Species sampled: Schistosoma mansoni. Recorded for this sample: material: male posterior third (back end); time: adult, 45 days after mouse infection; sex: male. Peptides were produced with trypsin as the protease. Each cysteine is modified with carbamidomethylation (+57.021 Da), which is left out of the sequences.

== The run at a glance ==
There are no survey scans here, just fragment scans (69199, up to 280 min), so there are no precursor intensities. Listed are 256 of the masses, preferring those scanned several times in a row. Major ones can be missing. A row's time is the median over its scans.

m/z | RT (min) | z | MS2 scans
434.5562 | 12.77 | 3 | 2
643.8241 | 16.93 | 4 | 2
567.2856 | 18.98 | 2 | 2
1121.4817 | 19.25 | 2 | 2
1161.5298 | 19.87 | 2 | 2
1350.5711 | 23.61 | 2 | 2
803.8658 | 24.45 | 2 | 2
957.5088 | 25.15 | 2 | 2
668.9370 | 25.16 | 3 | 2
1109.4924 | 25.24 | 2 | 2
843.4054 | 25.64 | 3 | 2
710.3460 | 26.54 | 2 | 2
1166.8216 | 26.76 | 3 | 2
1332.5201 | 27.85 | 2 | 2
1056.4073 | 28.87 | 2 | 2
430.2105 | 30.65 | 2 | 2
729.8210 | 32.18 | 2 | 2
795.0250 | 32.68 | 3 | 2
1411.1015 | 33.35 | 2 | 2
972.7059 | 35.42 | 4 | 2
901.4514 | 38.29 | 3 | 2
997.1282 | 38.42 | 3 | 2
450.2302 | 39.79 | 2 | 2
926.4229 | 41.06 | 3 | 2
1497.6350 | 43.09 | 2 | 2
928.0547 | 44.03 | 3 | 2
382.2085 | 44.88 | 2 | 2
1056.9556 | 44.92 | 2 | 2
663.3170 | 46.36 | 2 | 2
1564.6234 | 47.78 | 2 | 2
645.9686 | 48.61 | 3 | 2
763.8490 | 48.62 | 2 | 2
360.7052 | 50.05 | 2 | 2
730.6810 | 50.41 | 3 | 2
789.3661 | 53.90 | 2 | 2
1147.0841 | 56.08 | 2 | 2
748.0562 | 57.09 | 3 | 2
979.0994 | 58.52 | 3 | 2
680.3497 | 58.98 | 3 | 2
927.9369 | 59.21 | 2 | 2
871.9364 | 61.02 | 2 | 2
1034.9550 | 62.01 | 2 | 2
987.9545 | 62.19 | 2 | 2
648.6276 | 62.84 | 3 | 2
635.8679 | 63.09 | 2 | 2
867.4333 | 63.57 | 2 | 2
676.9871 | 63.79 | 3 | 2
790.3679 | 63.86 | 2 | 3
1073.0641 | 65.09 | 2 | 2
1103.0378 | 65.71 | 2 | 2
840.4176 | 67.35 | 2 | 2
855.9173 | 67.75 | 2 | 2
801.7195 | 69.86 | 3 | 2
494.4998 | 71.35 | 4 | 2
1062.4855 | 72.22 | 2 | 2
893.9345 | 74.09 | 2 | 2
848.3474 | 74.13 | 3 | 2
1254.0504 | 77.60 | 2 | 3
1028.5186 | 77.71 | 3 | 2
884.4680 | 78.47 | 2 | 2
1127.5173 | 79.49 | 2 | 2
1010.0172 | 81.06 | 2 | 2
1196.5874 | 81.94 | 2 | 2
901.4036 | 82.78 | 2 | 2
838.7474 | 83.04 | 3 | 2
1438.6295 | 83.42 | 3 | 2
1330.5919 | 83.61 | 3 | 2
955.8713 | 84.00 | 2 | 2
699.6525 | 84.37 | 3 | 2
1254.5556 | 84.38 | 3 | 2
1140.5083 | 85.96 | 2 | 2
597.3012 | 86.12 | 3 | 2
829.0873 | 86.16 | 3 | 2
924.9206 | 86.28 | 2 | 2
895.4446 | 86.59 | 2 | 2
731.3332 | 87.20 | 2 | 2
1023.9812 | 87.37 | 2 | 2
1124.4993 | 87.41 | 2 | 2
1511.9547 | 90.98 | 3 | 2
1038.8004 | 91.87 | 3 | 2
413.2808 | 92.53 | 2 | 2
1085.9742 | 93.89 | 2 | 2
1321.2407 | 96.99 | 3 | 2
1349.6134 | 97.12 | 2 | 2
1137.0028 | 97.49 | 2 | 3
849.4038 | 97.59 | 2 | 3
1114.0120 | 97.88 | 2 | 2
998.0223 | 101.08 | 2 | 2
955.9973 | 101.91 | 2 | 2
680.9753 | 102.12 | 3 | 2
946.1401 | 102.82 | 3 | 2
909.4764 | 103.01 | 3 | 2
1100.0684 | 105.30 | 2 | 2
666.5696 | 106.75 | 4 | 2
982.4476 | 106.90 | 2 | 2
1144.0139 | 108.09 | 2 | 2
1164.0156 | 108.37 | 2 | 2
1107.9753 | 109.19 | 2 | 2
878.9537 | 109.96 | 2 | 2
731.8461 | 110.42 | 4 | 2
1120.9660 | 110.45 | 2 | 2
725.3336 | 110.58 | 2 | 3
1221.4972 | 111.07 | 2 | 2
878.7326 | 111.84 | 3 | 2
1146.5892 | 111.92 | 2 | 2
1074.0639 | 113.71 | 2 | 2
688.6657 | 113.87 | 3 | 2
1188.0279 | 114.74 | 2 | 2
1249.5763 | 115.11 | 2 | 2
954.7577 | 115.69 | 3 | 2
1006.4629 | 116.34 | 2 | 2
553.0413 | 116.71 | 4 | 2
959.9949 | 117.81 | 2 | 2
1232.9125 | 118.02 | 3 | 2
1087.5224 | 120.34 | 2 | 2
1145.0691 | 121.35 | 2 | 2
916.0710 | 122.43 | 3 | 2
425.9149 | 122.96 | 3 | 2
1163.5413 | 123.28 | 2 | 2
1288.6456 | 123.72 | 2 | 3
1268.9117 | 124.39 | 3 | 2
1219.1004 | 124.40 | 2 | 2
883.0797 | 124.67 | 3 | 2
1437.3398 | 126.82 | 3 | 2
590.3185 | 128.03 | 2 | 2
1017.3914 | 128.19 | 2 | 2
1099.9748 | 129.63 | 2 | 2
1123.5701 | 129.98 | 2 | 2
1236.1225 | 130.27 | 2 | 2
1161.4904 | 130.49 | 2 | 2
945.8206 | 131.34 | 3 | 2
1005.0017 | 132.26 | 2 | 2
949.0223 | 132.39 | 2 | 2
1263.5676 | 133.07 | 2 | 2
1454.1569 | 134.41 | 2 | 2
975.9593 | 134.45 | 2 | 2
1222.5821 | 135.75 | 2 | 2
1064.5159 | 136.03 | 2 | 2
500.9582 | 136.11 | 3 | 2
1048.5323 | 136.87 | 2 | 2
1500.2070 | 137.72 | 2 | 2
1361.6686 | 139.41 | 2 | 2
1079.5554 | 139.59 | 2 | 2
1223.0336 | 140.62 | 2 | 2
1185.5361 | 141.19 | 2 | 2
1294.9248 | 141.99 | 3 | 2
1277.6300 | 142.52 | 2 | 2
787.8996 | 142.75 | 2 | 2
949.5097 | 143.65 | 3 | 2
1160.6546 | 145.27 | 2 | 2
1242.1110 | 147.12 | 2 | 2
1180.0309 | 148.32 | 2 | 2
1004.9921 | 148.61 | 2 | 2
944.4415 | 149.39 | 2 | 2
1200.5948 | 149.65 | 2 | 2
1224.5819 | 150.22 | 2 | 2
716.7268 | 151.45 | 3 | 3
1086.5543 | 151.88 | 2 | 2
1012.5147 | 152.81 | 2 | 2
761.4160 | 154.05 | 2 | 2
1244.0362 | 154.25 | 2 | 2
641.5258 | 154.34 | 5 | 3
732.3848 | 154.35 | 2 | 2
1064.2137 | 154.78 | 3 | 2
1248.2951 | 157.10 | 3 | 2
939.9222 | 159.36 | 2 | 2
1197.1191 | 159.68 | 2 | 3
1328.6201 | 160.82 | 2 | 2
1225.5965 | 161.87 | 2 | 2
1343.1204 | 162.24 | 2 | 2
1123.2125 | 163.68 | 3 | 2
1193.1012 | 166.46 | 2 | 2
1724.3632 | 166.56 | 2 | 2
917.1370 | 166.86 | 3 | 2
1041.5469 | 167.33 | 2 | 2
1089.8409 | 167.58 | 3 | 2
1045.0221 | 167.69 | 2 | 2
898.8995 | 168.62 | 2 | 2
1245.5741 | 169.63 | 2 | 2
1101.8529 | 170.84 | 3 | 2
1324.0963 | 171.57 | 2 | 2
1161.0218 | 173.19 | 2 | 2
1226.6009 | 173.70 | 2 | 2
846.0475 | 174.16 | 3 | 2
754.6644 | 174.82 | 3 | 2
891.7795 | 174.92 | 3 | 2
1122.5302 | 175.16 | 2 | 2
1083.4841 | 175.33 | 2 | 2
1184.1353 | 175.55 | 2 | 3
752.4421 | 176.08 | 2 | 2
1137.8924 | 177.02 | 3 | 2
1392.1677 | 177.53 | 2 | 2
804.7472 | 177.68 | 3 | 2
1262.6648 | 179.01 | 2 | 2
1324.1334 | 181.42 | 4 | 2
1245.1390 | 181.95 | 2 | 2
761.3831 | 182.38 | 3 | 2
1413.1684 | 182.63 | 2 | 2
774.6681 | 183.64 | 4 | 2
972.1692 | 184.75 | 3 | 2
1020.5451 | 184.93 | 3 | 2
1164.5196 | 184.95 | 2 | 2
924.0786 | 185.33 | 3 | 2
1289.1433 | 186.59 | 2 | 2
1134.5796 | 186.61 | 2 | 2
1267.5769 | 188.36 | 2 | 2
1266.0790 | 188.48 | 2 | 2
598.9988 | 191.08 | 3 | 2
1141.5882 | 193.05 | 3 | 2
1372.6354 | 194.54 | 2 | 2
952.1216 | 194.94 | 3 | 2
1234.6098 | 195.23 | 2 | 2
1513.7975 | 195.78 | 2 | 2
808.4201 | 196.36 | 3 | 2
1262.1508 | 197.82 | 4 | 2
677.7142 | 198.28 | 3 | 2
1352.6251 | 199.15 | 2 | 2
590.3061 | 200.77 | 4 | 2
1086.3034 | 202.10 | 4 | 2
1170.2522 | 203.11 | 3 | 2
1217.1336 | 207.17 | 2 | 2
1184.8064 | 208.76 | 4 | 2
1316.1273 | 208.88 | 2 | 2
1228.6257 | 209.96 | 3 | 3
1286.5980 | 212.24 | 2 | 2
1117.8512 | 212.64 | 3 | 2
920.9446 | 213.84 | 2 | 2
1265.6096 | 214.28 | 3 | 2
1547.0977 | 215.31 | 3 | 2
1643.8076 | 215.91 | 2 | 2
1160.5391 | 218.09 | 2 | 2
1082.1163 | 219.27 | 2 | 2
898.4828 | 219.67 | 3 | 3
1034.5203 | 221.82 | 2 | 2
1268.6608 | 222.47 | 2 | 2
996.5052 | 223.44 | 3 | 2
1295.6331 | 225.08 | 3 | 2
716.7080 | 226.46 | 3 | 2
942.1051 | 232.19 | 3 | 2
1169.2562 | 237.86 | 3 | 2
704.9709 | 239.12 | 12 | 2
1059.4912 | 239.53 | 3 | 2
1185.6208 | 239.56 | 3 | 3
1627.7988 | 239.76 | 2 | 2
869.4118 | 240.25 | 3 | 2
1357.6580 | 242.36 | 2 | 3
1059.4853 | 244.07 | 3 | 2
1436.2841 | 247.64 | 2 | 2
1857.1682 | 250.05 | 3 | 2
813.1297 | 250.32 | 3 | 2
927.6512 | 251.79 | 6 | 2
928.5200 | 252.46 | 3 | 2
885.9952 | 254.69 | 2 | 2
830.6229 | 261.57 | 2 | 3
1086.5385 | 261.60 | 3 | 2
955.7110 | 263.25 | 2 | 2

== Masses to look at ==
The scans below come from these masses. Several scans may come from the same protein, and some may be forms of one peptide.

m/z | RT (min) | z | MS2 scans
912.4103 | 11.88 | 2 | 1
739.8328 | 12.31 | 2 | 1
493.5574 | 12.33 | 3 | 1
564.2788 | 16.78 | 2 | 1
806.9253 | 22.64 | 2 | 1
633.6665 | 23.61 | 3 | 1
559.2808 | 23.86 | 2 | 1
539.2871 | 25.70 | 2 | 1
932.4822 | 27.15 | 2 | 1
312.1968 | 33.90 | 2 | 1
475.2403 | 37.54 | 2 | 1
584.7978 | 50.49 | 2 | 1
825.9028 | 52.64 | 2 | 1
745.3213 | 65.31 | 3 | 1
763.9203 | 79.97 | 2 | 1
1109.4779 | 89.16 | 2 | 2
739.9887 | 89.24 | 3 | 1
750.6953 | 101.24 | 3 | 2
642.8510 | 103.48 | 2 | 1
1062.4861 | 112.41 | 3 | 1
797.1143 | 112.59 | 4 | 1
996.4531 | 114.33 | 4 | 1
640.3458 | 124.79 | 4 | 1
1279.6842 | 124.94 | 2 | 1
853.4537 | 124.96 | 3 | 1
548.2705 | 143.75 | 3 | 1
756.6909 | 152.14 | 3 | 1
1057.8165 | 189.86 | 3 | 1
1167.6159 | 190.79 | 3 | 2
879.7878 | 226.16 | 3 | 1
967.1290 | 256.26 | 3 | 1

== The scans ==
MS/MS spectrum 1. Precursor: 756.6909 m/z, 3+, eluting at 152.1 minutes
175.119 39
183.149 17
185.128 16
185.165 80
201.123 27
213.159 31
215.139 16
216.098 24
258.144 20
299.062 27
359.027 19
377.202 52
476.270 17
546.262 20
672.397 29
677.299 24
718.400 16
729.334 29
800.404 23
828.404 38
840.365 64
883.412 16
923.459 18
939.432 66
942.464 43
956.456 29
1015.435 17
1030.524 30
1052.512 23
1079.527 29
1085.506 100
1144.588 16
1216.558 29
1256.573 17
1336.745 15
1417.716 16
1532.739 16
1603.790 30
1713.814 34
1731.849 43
Identified fragments:
- y1+, 175.119
- y4+, 546.262
- y5+, 677.299
- y6+, 840.365
- y7+, 939.432
- y8+, 1052.512
- b6+, 729.334
- b7+, 828.404
- b8+, 956.456
- b9+, 1085.506
- b10+, 1216.558
- a7+, 800.404
Best match: RPVSECVQEMIVYMEQNR
Match confidence: high
Competing matches: none

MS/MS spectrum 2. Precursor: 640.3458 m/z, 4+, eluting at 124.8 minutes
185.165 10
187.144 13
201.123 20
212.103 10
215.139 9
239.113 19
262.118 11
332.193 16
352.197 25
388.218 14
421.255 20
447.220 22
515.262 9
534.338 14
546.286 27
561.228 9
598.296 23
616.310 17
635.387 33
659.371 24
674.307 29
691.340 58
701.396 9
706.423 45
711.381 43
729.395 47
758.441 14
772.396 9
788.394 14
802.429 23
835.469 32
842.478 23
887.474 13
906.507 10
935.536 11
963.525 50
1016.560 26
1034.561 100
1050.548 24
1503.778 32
Identified fragments:
- y3+, 332.193
- y4+, 447.220
- y5+, 546.286
- y6+, 659.371
- y7+, 758.441
- y8+, 887.474
- y9+, 1050.548
- y13+, 1503.778
- b2+, 239.113
- b3+, 352.197
- b4+, 515.262
- b5+, 616.310
- b6+, 729.395
- b7+, 842.478
- y2-NH3+, 201.123
- y17-NH3++, 963.525
- b5-H2O+, 598.296
- b6-H2O+, 711.381
- a6+, 701.396
- int TL-CO, 187.144
- int NP, 212.103
- int TL, 215.139
Best match: THLYTLIVNPNNKYEVLVDNAK
Match confidence: high
Competing matches: none

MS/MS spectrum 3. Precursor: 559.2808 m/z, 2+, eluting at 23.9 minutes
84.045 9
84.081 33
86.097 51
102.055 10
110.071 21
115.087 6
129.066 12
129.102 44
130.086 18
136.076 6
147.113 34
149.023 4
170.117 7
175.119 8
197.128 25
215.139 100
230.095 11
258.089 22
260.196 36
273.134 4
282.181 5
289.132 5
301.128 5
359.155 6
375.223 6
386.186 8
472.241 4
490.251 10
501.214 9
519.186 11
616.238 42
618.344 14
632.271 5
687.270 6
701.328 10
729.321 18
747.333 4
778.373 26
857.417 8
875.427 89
Identified fragments:
- y1+, 147.113
- y2+, 260.196
- y3+, 375.223
- y4+, 490.251
- y5+, 618.344
- y6+, 778.373
- y7+, 875.427
- y1-H2O+, 129.102
- y1-NH3+, 130.086
- y4-H2O+, 472.241
- y7-H2O+, 857.417
- a1+, 102.055
- a2+, 215.139
- int PC-CO, 230.095
- int PC, 258.089
- int CK, 289.132
- int KDD, 359.155
- int PCK, 386.186
- int PCKD, 501.214
- int CKDD, 519.186
- int PCKDD, 616.238
- int PCKDDL, 729.321
- immonium E-H2O, 84.045
- immonium K-NH3, 84.081
- immonium L/I, 86.097
Best match: EIPCKDDLK
Match confidence: high
Competing matches: none

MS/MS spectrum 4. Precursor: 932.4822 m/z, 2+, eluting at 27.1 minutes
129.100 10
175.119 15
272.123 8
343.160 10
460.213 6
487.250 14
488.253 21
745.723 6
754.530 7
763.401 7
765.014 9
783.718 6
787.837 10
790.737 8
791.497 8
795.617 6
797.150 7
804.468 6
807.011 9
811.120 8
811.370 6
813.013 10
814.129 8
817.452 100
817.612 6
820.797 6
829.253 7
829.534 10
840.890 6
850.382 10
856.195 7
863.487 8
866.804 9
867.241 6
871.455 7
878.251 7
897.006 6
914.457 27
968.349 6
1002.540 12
Identified fragments: -
Best match: no reliable match

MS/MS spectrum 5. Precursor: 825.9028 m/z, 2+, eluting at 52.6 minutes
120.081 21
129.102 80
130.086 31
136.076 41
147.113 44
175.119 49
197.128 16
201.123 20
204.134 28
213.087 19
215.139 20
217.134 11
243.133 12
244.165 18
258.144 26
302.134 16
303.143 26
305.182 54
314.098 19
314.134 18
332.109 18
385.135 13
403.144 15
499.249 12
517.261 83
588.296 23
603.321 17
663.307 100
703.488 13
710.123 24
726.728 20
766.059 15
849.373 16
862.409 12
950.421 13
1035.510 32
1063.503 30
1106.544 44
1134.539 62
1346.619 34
Identified fragments:
- y1+, 147.113
- y2+, 204.134
- y3+, 305.182
- y5+, 517.261
- y6+, 588.296
- b5+, 663.307
- b7+, 849.373
- b8+, 950.421
- b9+, 1063.503
- b10+, 1134.539
- b12+, 1346.619
- y1-H2O+, 129.102
- y1-NH3+, 130.086
- y5-H2O+, 499.249
- b2-NH3+, 303.143
- a9+, 1035.510
- a10+, 1106.544
- int TI-H2O, 197.128
- int PD, 213.087
- int TI, 215.139
- int PDT, 314.134
- int N[Deamidated]GET, 403.144
- immonium Y, 136.076
Best match: YRDIN[Deamidated]GETIAPDTGK
Match confidence: fairly high
Competing matches: none

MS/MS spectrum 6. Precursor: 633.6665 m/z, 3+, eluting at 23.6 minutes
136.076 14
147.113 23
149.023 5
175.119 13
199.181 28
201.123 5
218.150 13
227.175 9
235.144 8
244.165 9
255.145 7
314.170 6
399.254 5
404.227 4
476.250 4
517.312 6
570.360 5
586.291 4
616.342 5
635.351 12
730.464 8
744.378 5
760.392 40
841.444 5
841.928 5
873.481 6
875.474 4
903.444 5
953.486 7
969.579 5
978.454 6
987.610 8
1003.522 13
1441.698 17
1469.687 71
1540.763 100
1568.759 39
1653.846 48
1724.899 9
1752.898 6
Identified fragments:
- y1+, 147.113
- y2+, 218.150
- y5++, 244.165
- b13+, 1469.687
- b14+, 1568.759
- y2-NH3+, 201.123
- y16-H2O++, 875.474
- a13+, 1441.698
- a14+, 1540.763
Best match: MREEQNRPVSQGGVIAK
Match confidence: fairly high
Competing matches: none

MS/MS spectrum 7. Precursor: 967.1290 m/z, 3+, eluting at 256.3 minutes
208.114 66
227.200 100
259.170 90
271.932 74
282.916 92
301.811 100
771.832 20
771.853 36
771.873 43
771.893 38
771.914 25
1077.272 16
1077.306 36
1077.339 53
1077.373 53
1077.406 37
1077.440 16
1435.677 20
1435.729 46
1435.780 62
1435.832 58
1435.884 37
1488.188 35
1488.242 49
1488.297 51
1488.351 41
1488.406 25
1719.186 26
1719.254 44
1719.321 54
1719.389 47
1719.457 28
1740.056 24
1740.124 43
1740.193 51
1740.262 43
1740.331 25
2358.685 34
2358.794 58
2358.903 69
Identified fragments: -
Best match: not identified

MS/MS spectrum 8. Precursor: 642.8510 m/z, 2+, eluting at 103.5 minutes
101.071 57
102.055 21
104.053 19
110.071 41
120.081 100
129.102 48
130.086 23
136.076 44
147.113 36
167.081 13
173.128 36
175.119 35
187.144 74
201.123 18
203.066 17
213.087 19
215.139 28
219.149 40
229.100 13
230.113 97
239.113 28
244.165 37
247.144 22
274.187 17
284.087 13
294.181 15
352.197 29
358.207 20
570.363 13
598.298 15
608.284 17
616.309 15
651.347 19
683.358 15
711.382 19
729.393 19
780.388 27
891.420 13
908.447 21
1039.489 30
Relative to scan 2, the neutral mass is about 1273.67 Da lighter. Recurring here: that scan's b2+, b3+, b5+ and b6+. Moved by the same mass: scan 2's y13+ to 230.113 (y2+ here).
Identified fragments:
- y2+, 230.113
- b2+, 239.113
- b3+, 352.197
- b5+, 616.309
- b6+, 729.393
- y2-NH3+, 213.087
- b5-H2O+, 598.298
- b6-H2O+, 711.382
- immonium H, 110.071
- immonium Y, 136.076
Best match: THLYTLIVNPN
Match confidence: high
Competing matches: none

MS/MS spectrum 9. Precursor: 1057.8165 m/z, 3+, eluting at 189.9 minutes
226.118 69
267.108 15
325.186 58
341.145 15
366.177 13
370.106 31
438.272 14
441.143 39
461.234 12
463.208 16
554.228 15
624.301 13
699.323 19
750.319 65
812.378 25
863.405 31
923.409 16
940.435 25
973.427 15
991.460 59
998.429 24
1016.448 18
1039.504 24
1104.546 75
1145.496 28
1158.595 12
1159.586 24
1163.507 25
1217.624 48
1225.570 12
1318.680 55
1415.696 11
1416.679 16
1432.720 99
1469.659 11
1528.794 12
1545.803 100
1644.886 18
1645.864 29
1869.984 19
Identified fragments:
- y4+, 461.234
- y5+, 624.301
- y7+, 812.378
- y8+, 940.435
- y9+, 1039.504
- y10+, 1225.570
- b2+, 267.108
- b3+, 366.177
- b5+, 699.323
- b8+, 1016.448
- b9+, 1163.507
- y8-NH3+, 923.409
- b8-H2O+, 998.429
- b9-H2O+, 1145.496
- int PNE, 341.145
Best match: HEVWFSETFPNESIENWVQSTYNAEK
Match confidence: fairly high
Competing matches: none

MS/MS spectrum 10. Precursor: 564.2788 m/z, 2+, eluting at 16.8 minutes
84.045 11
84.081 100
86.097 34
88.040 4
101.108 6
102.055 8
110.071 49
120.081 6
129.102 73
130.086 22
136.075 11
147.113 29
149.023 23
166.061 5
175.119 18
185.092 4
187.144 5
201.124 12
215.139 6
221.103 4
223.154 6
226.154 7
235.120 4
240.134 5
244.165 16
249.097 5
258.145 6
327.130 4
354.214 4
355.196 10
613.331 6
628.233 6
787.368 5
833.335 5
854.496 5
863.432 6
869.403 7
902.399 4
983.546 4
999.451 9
Identified fragments:
- y1+, 147.113
- y2+, 244.165
- y6+, 787.368
- y7+, 902.399
- y8+, 999.451
- b2+, 226.154
- y1-H2O+, 129.102
- y1-NH3+, 130.086
- y3-H2O+, 354.214
- y3-NH3+, 355.196
- a1+, 101.108
- int PDN, 327.130
- int PDNWD, 628.233
- immonium Q-NH3, 84.045
- immonium K-NH3, 84.081
- immonium D, 88.040
Best match: KPDNWDQPK
Match confidence: high
Competing matches: none

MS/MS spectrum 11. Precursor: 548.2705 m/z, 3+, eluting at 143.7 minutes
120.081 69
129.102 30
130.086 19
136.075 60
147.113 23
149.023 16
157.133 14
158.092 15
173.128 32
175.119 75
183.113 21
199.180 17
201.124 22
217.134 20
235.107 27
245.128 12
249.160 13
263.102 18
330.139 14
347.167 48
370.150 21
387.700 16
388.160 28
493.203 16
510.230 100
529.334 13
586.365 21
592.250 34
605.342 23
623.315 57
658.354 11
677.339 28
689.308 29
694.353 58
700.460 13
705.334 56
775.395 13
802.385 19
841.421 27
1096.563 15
Identified fragments:
- y1+, 175.119
- y3+, 347.167
- y4+, 510.230
- y5+, 623.315
- y6+, 694.353
- y7+, 841.421
- b3+, 388.160
- b5+, 592.250
- b6+, 705.334
- b7+, 802.385
- b12++, 677.339
- y1-NH3+, 158.092
- y3-NH3+, 330.139
- y4-NH3+, 493.203
- b3-H2O+, 370.150
- int PF-CO, 217.134
- int PF, 245.128
- immonium F, 120.081
- immonium Y, 136.075
Best match: SYHFGLPFALYGDR
Match confidence: high
Competing matches: none

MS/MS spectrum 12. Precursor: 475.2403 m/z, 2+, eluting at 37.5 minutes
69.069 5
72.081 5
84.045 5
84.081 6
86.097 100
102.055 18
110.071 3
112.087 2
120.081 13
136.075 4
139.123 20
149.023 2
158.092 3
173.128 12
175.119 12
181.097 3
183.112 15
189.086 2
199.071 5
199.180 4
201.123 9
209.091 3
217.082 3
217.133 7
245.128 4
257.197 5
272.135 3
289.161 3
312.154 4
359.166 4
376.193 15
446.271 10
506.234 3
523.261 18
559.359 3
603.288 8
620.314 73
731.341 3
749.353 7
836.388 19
Identified fragments:
- y1+, 175.119
- y2+, 289.161
- y3+, 376.193
- y4+, 523.261
- y5+, 620.314
- y6+, 749.353
- y7+, 836.388
- b2+, 201.123
- y1-NH3+, 158.092
- y2-NH3+, 272.135
- y3-NH3+, 359.166
- y4-NH3+, 506.234
- y5-NH3+, 603.288
- y6-H2O+, 731.341
- b2-H2O+, 183.112
- b3-H2O+, 312.154
- a2+, 173.128
- int SE-CO, 189.086
- int SE-H2O, 199.071
- int SE, 217.082
- int PF-CO, 217.133
- int PF, 245.128
- immonium E-H2O, 84.045
- immonium L/I, 86.097
- immonium E, 102.055
- immonium R-NH3, 112.087
- immonium F, 120.081
Best match: ISEPFSNR
Match confidence: high
Competing matches: none

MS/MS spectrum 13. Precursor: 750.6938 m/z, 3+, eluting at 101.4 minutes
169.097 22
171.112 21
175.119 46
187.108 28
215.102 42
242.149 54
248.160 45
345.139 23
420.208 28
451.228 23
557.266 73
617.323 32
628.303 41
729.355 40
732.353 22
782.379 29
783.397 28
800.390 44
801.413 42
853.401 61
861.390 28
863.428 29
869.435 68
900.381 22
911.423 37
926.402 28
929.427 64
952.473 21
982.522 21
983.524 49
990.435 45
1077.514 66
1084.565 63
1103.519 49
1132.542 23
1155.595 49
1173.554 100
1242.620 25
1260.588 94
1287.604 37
Identified fragments:
- y2+, 248.160
- y4+, 420.208
- y5+, 557.266
- y6+, 628.303
- y7+, 729.355
- y8+, 800.390
- y9+, 929.427
- y11+, 1173.554
- y12+, 1287.604
- b2+, 215.102
- b10+, 1077.514
- y8-H2O+, 782.379
- y9-H2O+, 911.423
- b8-NH3+, 783.397
- a2+, 187.108
- int GAL, 242.149
- int DTGA, 345.139
Best match: VDTGALDKYNPFEATAHGDTK
Match confidence: high
Competing matches: none

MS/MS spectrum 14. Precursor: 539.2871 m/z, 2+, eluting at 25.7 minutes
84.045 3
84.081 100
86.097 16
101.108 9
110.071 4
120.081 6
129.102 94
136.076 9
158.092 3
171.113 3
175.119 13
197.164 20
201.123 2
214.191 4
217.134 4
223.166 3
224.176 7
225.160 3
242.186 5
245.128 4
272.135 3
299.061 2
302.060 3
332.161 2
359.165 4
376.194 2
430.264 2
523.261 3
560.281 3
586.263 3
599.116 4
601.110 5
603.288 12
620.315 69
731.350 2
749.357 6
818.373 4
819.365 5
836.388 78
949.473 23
Against scan 12, this peptide measures about 128.09 Da heavier. Recurring here: scan 12's y1+, y3+, y4+, y5+, y6+ and y7+.
Identified fragments:
- y1+, 175.119
- y3+, 376.194
- y4+, 523.261
- y5+, 620.315
- y6+, 749.357
- y7+, 836.388
- y8+, 949.473
- b2+, 242.186
- y1-NH3+, 158.092
- y2-NH3+, 272.135
- y3-NH3+, 359.165
- y5-NH3+, 603.288
- y6-H2O+, 731.350
- y7-H2O+, 818.373
- y7-NH3+, 819.365
- b2-H2O+, 224.176
- b2-NH3+, 225.160
- a1+, 101.108
- a2+, 214.191
- int IS, 201.123
- int PF-CO, 217.134
- int PF, 245.128
- int PFS, 332.161
- immonium E-H2O, 84.045
- immonium K-NH3, 84.081
- immonium L/I, 86.097
- immonium F, 120.081
Best match: KISEPFSNR
Match confidence: high
Competing matches: none

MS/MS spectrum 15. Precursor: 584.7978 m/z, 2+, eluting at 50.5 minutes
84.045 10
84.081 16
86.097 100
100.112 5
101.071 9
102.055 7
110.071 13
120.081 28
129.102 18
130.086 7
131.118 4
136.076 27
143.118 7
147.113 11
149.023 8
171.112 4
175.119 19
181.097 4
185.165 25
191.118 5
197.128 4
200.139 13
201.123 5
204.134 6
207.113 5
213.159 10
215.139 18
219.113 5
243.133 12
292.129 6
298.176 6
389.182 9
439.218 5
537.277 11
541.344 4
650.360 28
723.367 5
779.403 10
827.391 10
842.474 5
Identified fragments:
- y1+, 147.113
- y3+, 439.218
- y6+, 827.391
- b2+, 213.159
- y1-H2O+, 129.102
- y1-NH3+, 130.086
- a2+, 185.165
- int PYQ, 389.182
- immonium E-H2O, 84.045
- immonium K-NH3, 84.081
- immonium L/I, 86.097
- immonium Q, 101.071
- immonium E, 102.055
- immonium Y, 136.076
Best match: IVEPYQYEK
Match confidence: high
Competing matches: none

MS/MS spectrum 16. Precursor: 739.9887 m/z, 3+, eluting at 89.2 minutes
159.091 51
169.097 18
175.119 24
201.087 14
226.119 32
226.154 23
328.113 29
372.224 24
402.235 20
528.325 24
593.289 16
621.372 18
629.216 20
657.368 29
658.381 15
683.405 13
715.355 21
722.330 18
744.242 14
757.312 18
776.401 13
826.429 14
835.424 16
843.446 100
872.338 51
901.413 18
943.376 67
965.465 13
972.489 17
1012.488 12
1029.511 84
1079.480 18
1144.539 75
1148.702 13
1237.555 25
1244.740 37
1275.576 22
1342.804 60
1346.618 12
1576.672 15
Identified fragments:
- y3+, 372.224
- y4+, 528.325
- y5+, 657.368
- y6+, 843.446
- y7+, 972.489
- y8+, 1029.511
- y9+, 1144.539
- y10+, 1275.576
- y11+, 1346.618
- y13+, 1576.672
- b2+, 226.154
- b6+, 757.312
- b7+, 872.338
- b8+, 943.376
- y6-NH3+, 826.429
- y8-NH3+, 1012.488
- int PQ, 226.119
- int PDD, 328.113
- int PDDWD, 629.216
- int PDDWDD, 744.242
- immonium W, 159.091
Best match: KPDDWDDAMDGEWERPQK
Match confidence: high
Competing matches: none

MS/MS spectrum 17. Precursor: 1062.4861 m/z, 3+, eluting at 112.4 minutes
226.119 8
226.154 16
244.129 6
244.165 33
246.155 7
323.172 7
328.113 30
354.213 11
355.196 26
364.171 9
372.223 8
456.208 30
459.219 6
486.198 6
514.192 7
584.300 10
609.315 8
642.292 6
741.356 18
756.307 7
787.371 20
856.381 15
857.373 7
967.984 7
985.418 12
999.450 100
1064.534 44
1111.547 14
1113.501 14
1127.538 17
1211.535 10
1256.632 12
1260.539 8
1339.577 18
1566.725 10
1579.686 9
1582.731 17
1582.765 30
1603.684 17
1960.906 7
Compared with scan 10, this peptide measures about 2057.89 Da heavier. The peaks in common include that scan's b2+, y2+, y6+ and y8+.
Identified fragments:
- y2+, 244.165
- y3+, 372.223
- y4++, 244.129
- y6+, 787.371
- y8+, 999.450
- y9+, 1127.538
- y13+, 1582.765
- b2+, 226.154
- b4+, 456.208
- b5+, 642.292
- b6+, 741.356
- b7+, 856.381
- b8+, 985.418
- b10+, 1260.539
- b13+, 1603.684
- y3-H2O+, 354.213
- y3-NH3+, 355.196
- b3-H2O+, 323.172
- int QP, 226.119
- int PDD, 328.113
- int PDDW, 514.192
- int PDDKK, 584.300
Best match: KPDDWVDEQFIDDPDDKKPDNWDQPK
Match confidence: high
Competing matches: none

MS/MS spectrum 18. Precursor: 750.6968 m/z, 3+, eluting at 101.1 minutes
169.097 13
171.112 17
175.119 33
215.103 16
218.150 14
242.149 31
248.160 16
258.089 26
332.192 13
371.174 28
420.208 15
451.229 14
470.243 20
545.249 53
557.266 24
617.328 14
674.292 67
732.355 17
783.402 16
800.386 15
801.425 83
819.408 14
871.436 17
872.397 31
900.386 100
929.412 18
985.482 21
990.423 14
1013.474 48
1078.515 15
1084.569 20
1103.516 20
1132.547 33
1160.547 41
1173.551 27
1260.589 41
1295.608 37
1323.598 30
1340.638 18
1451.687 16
The same precursor as scan 13 and at about the same time. Shared peaks include scan 13's b2+, y2+, y4+, y5+, y8+ and y11+.
Identified fragments:
- y2+, 248.160
- y4+, 420.208
- y5+, 557.266
- y8+, 800.386
- y11+, 1173.551
- b2+, 215.103
Best match: VDTGALDKYNPFEATAHGDTK
Match confidence: fairly high
Competing matches: none
Probable co-eluting peptide: RCLDEPELFYKPCIVNAK [z=3] - y2+ 218.150, y3+ 332.192, b4+ 545.249, b5+ 674.292, y7+ 801.425, b7+ 900.386, b8+ 1013.474, b10+ 1323.598, b11+ 1451.687

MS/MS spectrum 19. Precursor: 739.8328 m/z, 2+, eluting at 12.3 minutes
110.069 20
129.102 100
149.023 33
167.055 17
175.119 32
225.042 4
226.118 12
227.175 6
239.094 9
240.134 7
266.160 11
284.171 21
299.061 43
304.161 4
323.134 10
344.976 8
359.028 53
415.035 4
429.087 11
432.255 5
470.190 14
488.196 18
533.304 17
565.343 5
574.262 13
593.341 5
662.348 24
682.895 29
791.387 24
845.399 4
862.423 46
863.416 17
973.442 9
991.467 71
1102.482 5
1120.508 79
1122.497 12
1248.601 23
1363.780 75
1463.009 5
Identified fragments:
- y1+, 175.119
- y2+, 304.161
- y3+, 432.255
- y4+, 533.304
- y5+, 662.348
- y6+, 791.387
- y7+, 862.423
- y8+, 991.467
- y9+, 1120.508
- y10+, 1248.601
- b4+, 488.196
- y7-NH3+, 845.399
- b4-H2O+, 470.190
Best match: DDKEEAEETKER
Match confidence: high
Competing matches: none

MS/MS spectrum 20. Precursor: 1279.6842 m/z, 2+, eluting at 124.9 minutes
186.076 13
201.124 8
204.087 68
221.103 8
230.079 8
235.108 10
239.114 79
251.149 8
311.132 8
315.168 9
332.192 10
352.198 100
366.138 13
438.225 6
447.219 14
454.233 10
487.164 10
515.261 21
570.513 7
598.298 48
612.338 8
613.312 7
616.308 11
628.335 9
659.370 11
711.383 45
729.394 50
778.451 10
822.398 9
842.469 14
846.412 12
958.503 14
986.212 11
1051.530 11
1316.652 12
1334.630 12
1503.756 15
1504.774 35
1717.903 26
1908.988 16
Same neutral mass as scan 2, at another charge and at about the same time. The peaks in common include scan 2's b3+, b4+, b5+, b6+, b7+, y3+, y4+ and y6+.
Identified fragments:
- y3+, 332.192
- y4+, 447.219
- y6+, 659.370
- b2+, 239.114
- b3+, 352.198
- b4+, 515.261
- b5+, 616.308
- b6+, 729.394
- b7+, 842.469
- y2-NH3+, 201.124
- y3-NH3+, 315.168
- b2-H2O+, 221.103
- b5-H2O+, 598.298
- b6-H2O+, 711.383
- int DN, 230.079
- int HL, 251.149
Best match: THLYTLIVNPNNKYEVLVDNAK
Match confidence: fairly high
Competing matches: none

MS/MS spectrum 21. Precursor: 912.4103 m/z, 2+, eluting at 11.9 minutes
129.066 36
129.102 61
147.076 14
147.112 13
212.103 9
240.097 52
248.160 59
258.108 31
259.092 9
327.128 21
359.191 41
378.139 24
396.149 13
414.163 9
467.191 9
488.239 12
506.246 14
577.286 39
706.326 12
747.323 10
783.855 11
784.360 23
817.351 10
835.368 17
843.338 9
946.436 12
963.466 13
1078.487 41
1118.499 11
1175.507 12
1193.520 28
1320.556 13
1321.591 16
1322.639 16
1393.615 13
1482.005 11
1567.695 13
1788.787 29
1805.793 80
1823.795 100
Identified fragments:
- y1+, 147.112
- y2+, 248.160
- y4+, 506.246
- y5+, 577.286
- y6+, 706.326
- y7+, 835.368
- y8+, 963.466
- y9+, 1078.487
- y10+, 1193.520
- y14++, 783.855
- b2+, 258.108
- b10+, 1118.499
- y1-H2O+, 129.102
- y3-H2O+, 359.191
- y4-H2O+, 488.239
- y7-H2O+, 817.351
- y8-NH3+, 946.436
- y10-H2O+, 1175.507
- b2-H2O+, 240.097
- b3-H2O+, 327.128
- b4-H2O+, 414.163
- b8-H2O+, 843.338
- int EE, 259.092
Best match: EQSSAKDDKEEAEETK
Match confidence: high
Competing matches: none

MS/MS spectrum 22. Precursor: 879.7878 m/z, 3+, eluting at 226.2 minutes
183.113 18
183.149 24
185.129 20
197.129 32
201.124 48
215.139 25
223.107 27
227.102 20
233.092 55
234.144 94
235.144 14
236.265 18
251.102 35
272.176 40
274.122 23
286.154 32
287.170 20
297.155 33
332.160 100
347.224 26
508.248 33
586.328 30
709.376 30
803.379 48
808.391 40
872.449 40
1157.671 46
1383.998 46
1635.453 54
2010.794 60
Identified fragments: -
Best match: unassigned

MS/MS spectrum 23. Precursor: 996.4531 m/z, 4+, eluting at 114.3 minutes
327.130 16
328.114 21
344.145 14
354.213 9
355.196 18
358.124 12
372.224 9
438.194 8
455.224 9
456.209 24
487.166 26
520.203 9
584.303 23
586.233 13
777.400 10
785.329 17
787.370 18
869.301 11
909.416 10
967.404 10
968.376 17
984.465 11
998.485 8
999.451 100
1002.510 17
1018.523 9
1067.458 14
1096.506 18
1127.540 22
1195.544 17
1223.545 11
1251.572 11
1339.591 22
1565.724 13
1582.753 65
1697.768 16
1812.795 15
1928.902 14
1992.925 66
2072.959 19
Against scan 17, the neutral mass is about 797.35 Da heavier. Recurring here: scan 17's y3+, y6+, y8+, y9+ and y13+.
Identified fragments:
- y3+, 372.224
- y6+, 787.370
- y8+, 999.451
- y9+, 1127.540
- y13+, 1582.753
- y14+, 1697.768
- y15+, 1812.795
- y17+, 2072.959
- b3+, 344.145
- y3-H2O+, 354.213
- y3-NH3+, 355.196
- y13-NH3+, 1565.724
- b8-NH3+, 909.416
- b8-NH3++, 455.224
- int DPN, 327.130
- int DDP, 328.114
- int KPDD, 456.209
- int DEQF, 520.203
- int PDDKK, 584.303
Best match: IDDPNDKKPDDWVDEQFIDDPDDKKPDNWDQPK
Match confidence: fairly high
Competing matches: none

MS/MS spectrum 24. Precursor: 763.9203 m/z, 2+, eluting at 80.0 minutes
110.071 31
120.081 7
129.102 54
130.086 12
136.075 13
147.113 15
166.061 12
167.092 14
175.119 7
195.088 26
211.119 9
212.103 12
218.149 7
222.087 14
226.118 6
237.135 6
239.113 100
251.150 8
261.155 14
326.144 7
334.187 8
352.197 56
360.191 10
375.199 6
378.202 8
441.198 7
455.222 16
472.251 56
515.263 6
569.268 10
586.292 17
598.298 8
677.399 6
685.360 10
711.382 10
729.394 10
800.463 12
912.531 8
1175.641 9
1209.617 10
Compared with scan 8, the neutral mass is about 242.14 Da heavier. The peaks in common include that scan's b2+, b3+ and b6+. Moved by the same mass: that scan's y2+ to 472.251 (y4+ here).
Identified fragments:
- y1+, 147.113
- y2+, 261.155
- y3+, 375.199
- y4+, 472.251
- y5+, 586.292
- y6+, 685.360
- y10+, 1175.641
- b2+, 239.113
- b3+, 352.197
- b4+, 515.263
- b6+, 729.394
- y1-H2O+, 129.102
- y1-NH3+, 130.086
- y4-NH3+, 455.222
- y5-NH3+, 569.268
- b3-H2O+, 334.187
- b5-H2O+, 598.298
- b6-H2O+, 711.382
- a2+, 211.119
- int NP, 212.103
- int HL, 251.150
- int NPN, 326.144
- int LYT-H2O, 360.191
- int LYT, 378.202
- immonium H, 110.071
- immonium Y, 136.075
Best match: THLYTLIVNPNNK
Match confidence: high
Competing matches: none

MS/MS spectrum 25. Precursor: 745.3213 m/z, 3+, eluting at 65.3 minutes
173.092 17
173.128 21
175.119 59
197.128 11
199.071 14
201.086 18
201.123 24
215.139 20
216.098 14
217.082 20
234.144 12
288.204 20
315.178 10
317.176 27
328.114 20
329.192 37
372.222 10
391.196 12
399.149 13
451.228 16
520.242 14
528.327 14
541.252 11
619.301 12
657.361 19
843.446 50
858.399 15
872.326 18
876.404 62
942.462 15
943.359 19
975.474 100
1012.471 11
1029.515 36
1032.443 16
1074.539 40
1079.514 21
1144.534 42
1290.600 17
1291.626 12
Relative to scan 16, the neutral mass is about 16.00 Da heavier. Shared peaks include scan 16's b7+, y3+, y4+, y5+, y6+, y8+ and y9+.
Identified fragments:
- y3+, 372.222
- y4+, 528.327
- y5+, 657.361
- y5++, 329.192
- y6+, 843.446
- y8+, 1029.515
- y9+, 1144.534
- b7+, 872.326
- y8-NH3+, 1012.471
- int PDD, 328.114
Best match: KPDDWDDAM[Oxidation]DGEWERPQK
Match confidence: fairly high
Competing matches: none

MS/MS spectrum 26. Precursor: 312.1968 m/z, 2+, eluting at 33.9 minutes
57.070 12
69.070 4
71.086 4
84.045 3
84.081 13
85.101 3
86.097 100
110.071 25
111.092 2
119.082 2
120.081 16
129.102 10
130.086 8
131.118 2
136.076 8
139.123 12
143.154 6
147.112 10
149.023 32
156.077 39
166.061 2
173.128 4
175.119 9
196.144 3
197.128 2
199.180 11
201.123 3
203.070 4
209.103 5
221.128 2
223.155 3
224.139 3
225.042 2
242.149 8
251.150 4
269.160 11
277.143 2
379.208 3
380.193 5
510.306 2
Identified fragments: -
Best match: none found

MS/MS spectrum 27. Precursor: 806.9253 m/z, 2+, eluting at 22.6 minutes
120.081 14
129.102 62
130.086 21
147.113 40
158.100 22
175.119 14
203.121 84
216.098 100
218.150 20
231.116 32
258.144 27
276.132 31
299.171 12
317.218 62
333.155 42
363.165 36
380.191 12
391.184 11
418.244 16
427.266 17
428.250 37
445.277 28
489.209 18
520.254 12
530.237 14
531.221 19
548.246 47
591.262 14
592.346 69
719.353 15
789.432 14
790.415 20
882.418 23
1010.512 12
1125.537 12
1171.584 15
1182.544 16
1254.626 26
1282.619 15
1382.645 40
Identified fragments:
- y1+, 147.113
- y2+, 218.150
- b10+, 1125.537
- b11+, 1182.544
- y1-H2O+, 129.102
- y1-NH3+, 130.086
Best match: EEQNRPVSQGGVIAK as its M+1 isotope
Match confidence: medium
Competing matches: none

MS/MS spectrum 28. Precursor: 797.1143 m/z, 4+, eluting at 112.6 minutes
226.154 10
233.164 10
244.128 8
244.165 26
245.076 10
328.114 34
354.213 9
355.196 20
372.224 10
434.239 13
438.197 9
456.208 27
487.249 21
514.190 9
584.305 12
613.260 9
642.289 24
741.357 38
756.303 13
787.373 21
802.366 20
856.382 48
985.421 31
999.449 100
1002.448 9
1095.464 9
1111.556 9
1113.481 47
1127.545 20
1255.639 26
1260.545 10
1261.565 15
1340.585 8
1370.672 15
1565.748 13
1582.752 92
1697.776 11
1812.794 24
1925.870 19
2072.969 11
Same neutral mass as scan 17, at another charge and at about the same time. Recurring here: scan 17's b10+, y2+, y3+, y4++, y6+, y8+, y9+ and y13+.
Identified fragments:
- y2+, 244.165
- y3+, 372.224
- y4+, 487.249
- y4++, 244.128
- y6+, 787.373
- y8+, 999.449
- y9+, 1127.545
- y10+, 1255.639
- y11+, 1370.672
- y13+, 1582.752
- y14+, 1697.776
- y15+, 1812.794
- y16+, 1925.870
- y17+, 2072.969
- b2+, 226.154
- b4+, 456.208
- b5+, 642.289
- b6+, 741.357
- b7+, 856.382
- b8+, 985.421
- b9+, 1113.481
- b10+, 1260.545
- y3-H2O+, 354.213
- y3-NH3+, 355.196
- b4-H2O+, 438.197
- b9-H2O+, 1095.464
- int DE, 245.076
- int PDD, 328.114
- int PDDW, 514.190
- int PDDKK, 584.305
- int PDDWV, 613.260
Best match: KPDDWVDEQFIDDPDDKKPDNWDQPK
Match confidence: high
Competing matches: none

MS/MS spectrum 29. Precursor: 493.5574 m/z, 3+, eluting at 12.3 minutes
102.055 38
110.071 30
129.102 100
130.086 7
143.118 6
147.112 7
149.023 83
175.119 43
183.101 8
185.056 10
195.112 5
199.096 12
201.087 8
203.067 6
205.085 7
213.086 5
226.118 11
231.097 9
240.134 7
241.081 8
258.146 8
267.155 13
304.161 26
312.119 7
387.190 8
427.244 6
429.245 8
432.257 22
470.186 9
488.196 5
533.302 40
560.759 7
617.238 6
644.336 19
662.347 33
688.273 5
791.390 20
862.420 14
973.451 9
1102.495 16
The same neutral mass as scan 19, at another charge and at about the same time. Shared peaks include scan 19's b4+, y1+, y2+, y3+, y4+, y5+, y6+ and y7+.
Identified fragments:
- y1+, 175.119
- y2+, 304.161
- y3+, 432.257
- y4+, 533.302
- y4++, 267.155
- y5+, 662.347
- y6+, 791.390
- y7+, 862.420
- y9++, 560.759
- b4+, 488.196
- b5+, 617.238
- b6+, 688.273
- y4-H2O++, 258.146
- y5-H2O+, 644.336
- y6-H2O++, 387.190
- y8-H2O+, 973.451
- y9-H2O+, 1102.495
- b4-H2O+, 470.186
- a2+, 203.067
- int EA, 201.087
- int ET-H2O, 213.086
- int ET, 231.097
- immonium E, 102.055
Best match: DDKEEAEETKER
Match confidence: high
Competing matches: none

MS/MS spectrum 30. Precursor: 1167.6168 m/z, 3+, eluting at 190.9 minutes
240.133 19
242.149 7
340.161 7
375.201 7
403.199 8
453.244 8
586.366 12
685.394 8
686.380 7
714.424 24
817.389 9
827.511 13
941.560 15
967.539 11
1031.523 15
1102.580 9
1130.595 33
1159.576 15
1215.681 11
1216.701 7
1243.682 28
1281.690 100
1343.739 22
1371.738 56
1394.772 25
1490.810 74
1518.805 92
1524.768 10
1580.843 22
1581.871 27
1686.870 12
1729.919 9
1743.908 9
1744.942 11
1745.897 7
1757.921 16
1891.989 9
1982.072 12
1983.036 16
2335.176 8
Identified fragments:
- y5+, 586.366
- y6+, 714.424
- y7+, 827.511
- y8+, 941.560
- y11+, 1281.690
- y12+, 1394.772
- y13+, 1580.843
- y14+, 1743.908
- y17+, 1983.036
- b6+, 685.394
- b9+, 967.539
- b10+, 1130.595
- b11+, 1243.682
- b12+, 1371.738
- b12++, 686.380
- b13+, 1518.805
- b15+, 1686.870
- b16+, 1757.921
- b20+, 2335.176
- b20-NH3++, 1159.576
- a11+, 1215.681
- a12+, 1343.739
- a13+, 1490.810
- int PAA, 240.133
- int IQ, 242.149
- int PQN, 340.161
- int PAAY, 403.199
- int PQNI, 453.244
Best match: VIQSTRPNAYLQFPAAYWIDPQNIQAQLVR
Match confidence: high
Competing matches: none

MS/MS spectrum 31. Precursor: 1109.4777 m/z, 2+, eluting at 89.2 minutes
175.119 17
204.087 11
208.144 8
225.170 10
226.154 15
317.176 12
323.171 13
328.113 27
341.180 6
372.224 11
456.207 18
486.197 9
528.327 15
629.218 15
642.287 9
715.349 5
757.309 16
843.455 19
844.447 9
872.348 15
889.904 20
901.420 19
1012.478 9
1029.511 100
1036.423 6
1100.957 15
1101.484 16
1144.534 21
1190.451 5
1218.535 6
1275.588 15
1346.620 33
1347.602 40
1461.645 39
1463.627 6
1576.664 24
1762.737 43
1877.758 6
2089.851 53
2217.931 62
The same neutral mass as scan 16, in a different charge state and at about the same time. The peaks in common include that scan's y3+, y4+, y6+, y8+, y9+, y10+, y11+ and y13+.
Identified fragments:
- y3+, 372.224
- y4+, 528.327
- y6+, 843.455
- y8+, 1029.511
- y9+, 1144.534
- y10+, 1275.588
- y11+, 1346.620
- y12+, 1461.645
- y13+, 1576.664
- y14+, 1762.737
- y15+, 1877.758
- y17+, 2089.851
- b2+, 226.154
- b3+, 341.180
- b4+, 456.207
- b5+, 642.287
- b6+, 757.309
- b7+, 872.348
- b17++, 1036.423
- y8-NH3+, 1012.478
- b2-H2O+, 208.144
- b3-H2O+, 323.171
- precursor-NH3++, 1100.957
- int PDD, 328.113
- int PDDWD, 629.218
Best match: KPDDWDDAMDGEWERPQK
Match confidence: high
Competing matches: none

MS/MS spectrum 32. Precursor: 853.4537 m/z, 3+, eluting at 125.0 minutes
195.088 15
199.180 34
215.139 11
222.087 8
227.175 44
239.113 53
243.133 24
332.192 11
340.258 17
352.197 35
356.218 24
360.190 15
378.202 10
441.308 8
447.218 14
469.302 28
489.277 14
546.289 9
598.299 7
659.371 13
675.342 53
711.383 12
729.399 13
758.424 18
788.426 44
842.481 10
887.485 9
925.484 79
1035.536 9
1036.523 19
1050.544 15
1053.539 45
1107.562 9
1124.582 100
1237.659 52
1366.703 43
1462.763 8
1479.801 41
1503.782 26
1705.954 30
Same neutral mass as scan 20, in a different charge state and at about the same time. Recurring here: scan 20's b2+, b3+, b6+, b7+, y3+, y4+ and y6+.
Identified fragments:
- y3+, 332.192
- y4+, 447.218
- y5+, 546.289
- y6+, 659.371
- y8+, 887.485
- y9+, 1050.544
- y13+, 1503.782
- b2+, 239.113
- b3+, 352.197
- b6+, 729.399
- b7+, 842.481
- b5-H2O+, 598.299
- b6-H2O+, 711.383
- int LYT-H2O, 360.190
- int LYT, 378.202
Best match: THLYTLIVNPNNKYEVLVDNAK
Match confidence: high
Competing matches: none
Probable co-eluting peptide: LILEIAQHLGENTVR [z=2] - b2+ 227.175, b3+ 340.258, b4+ 469.302, y4+ 489.277, y6+ 675.342, y7+ 788.426, y8+ 925.484, y9+ 1053.539, y10+ 1124.582, y11+ 1237.659, y12+ 1366.703

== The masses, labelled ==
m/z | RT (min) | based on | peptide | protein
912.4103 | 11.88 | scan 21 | EQSSAKDDKEEAEETK | Calreticulin (Q06814)
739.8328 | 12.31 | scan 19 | DDKEEAEETKER | Calreticulin (Q06814)
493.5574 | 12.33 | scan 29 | DDKEEAEETKER | Calreticulin (Q06814)
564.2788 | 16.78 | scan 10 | KPDNWDQPK | Calreticulin (Q06814)
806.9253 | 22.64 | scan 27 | EEQNRPVSQGGVIAK as its M+1 isotope (uncertain) | Secretory carrier-associated membrane protein (G4VH48), if the peptide is right
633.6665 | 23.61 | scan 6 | MREEQNRPVSQGGVIAK | Secretory carrier-associated membrane protein (G4VH48)
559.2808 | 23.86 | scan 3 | EIPCKDDLK | Calreticulin (Q06814)
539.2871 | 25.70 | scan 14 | KISEPFSNR | Calreticulin (Q06814)
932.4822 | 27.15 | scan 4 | unassigned | -
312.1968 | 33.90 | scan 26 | unassigned | -
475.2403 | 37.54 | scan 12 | ISEPFSNR | Calreticulin (Q06814)
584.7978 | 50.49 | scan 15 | IVEPYQYEK | Protein kinase domain-containing protein (A0A3Q0KTA0)
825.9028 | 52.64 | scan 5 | YRDIN[Deamidated]GETIAPDTGK | Protein kinase domain-containing protein (A0A3Q0KTA0)
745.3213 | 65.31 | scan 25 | KPDDWDDAM[Oxidation]DGEWERPQK | Calreticulin (Q06814)
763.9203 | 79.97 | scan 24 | THLYTLIVNPNNK | Calreticulin (Q06814)
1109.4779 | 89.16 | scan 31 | KPDDWDDAMDGEWERPQK | Calreticulin (Q06814)
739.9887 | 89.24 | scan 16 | KPDDWDDAMDGEWERPQK | Calreticulin (Q06814)
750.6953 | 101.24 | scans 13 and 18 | VDTGALDKYNPFEATAHGDTK | Secretory carrier-associated membrane protein (G4VH48)
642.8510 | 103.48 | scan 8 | THLYTLIVNPN | Calreticulin (Q06814)
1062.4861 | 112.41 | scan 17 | KPDDWVDEQFIDDPDDKKPDNWDQPK | Calreticulin (Q06814)
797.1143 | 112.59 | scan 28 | KPDDWVDEQFIDDPDDKKPDNWDQPK | Calreticulin (Q06814)
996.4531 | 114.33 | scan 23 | IDDPNDKKPDDWVDEQFIDDPDDKKPDNWDQPK | Calreticulin (Q06814)
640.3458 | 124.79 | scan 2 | THLYTLIVNPNNKYEVLVDNAK | Calreticulin (Q06814)
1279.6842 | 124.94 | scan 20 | THLYTLIVNPNNKYEVLVDNAK | Calreticulin (Q06814)
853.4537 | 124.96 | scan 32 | THLYTLIVNPNNKYEVLVDNAK | Calreticulin (Q06814)
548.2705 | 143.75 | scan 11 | SYHFGLPFALYGDR | Protein kinase domain-containing protein (A0A3Q0KTA0)
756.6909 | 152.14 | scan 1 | RPVSECVQEMIVYMEQNR | Trimeric G-protein gamma subunit (Q8IT61)
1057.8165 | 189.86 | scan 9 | HEVWFSETFPNESIENWVQSTYNAEK | Calreticulin (Q06814)
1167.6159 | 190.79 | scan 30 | VIQSTRPNAYLQFPAAYWIDPQNIQAQLVR | Protein kinase domain-containing protein (A0A3Q0KTA0)
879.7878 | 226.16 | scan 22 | unassigned | -
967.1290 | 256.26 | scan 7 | unassigned | -

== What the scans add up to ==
- Scans 2, 3, 8, 9, 10, 12, 14, 16, 17, 19, 20, 21, 23, 24, 25, 28, 29, 31 and 32: 13 peptides of Calreticulin (Q06814). These scans cover residues 17-42, 77-85, 158-188, 206-238, 247-264 and 356-373 of its 393 residues.
- Scans 5, 11, 15 and 30: 4 peptides of Protein kinase domain-containing protein (A0A3Q0KTA0). These scans cover residues 115-129, 273-302, 318-331 and 467-475 of its 523 residues.
- Scans 6, 13 and 18: 2 peptides of Secretory carrier-associated membrane protein (G4VH48). These scans cover residues 26-46 and 96-112 of its 334 residues. Scan 27 may belong here too.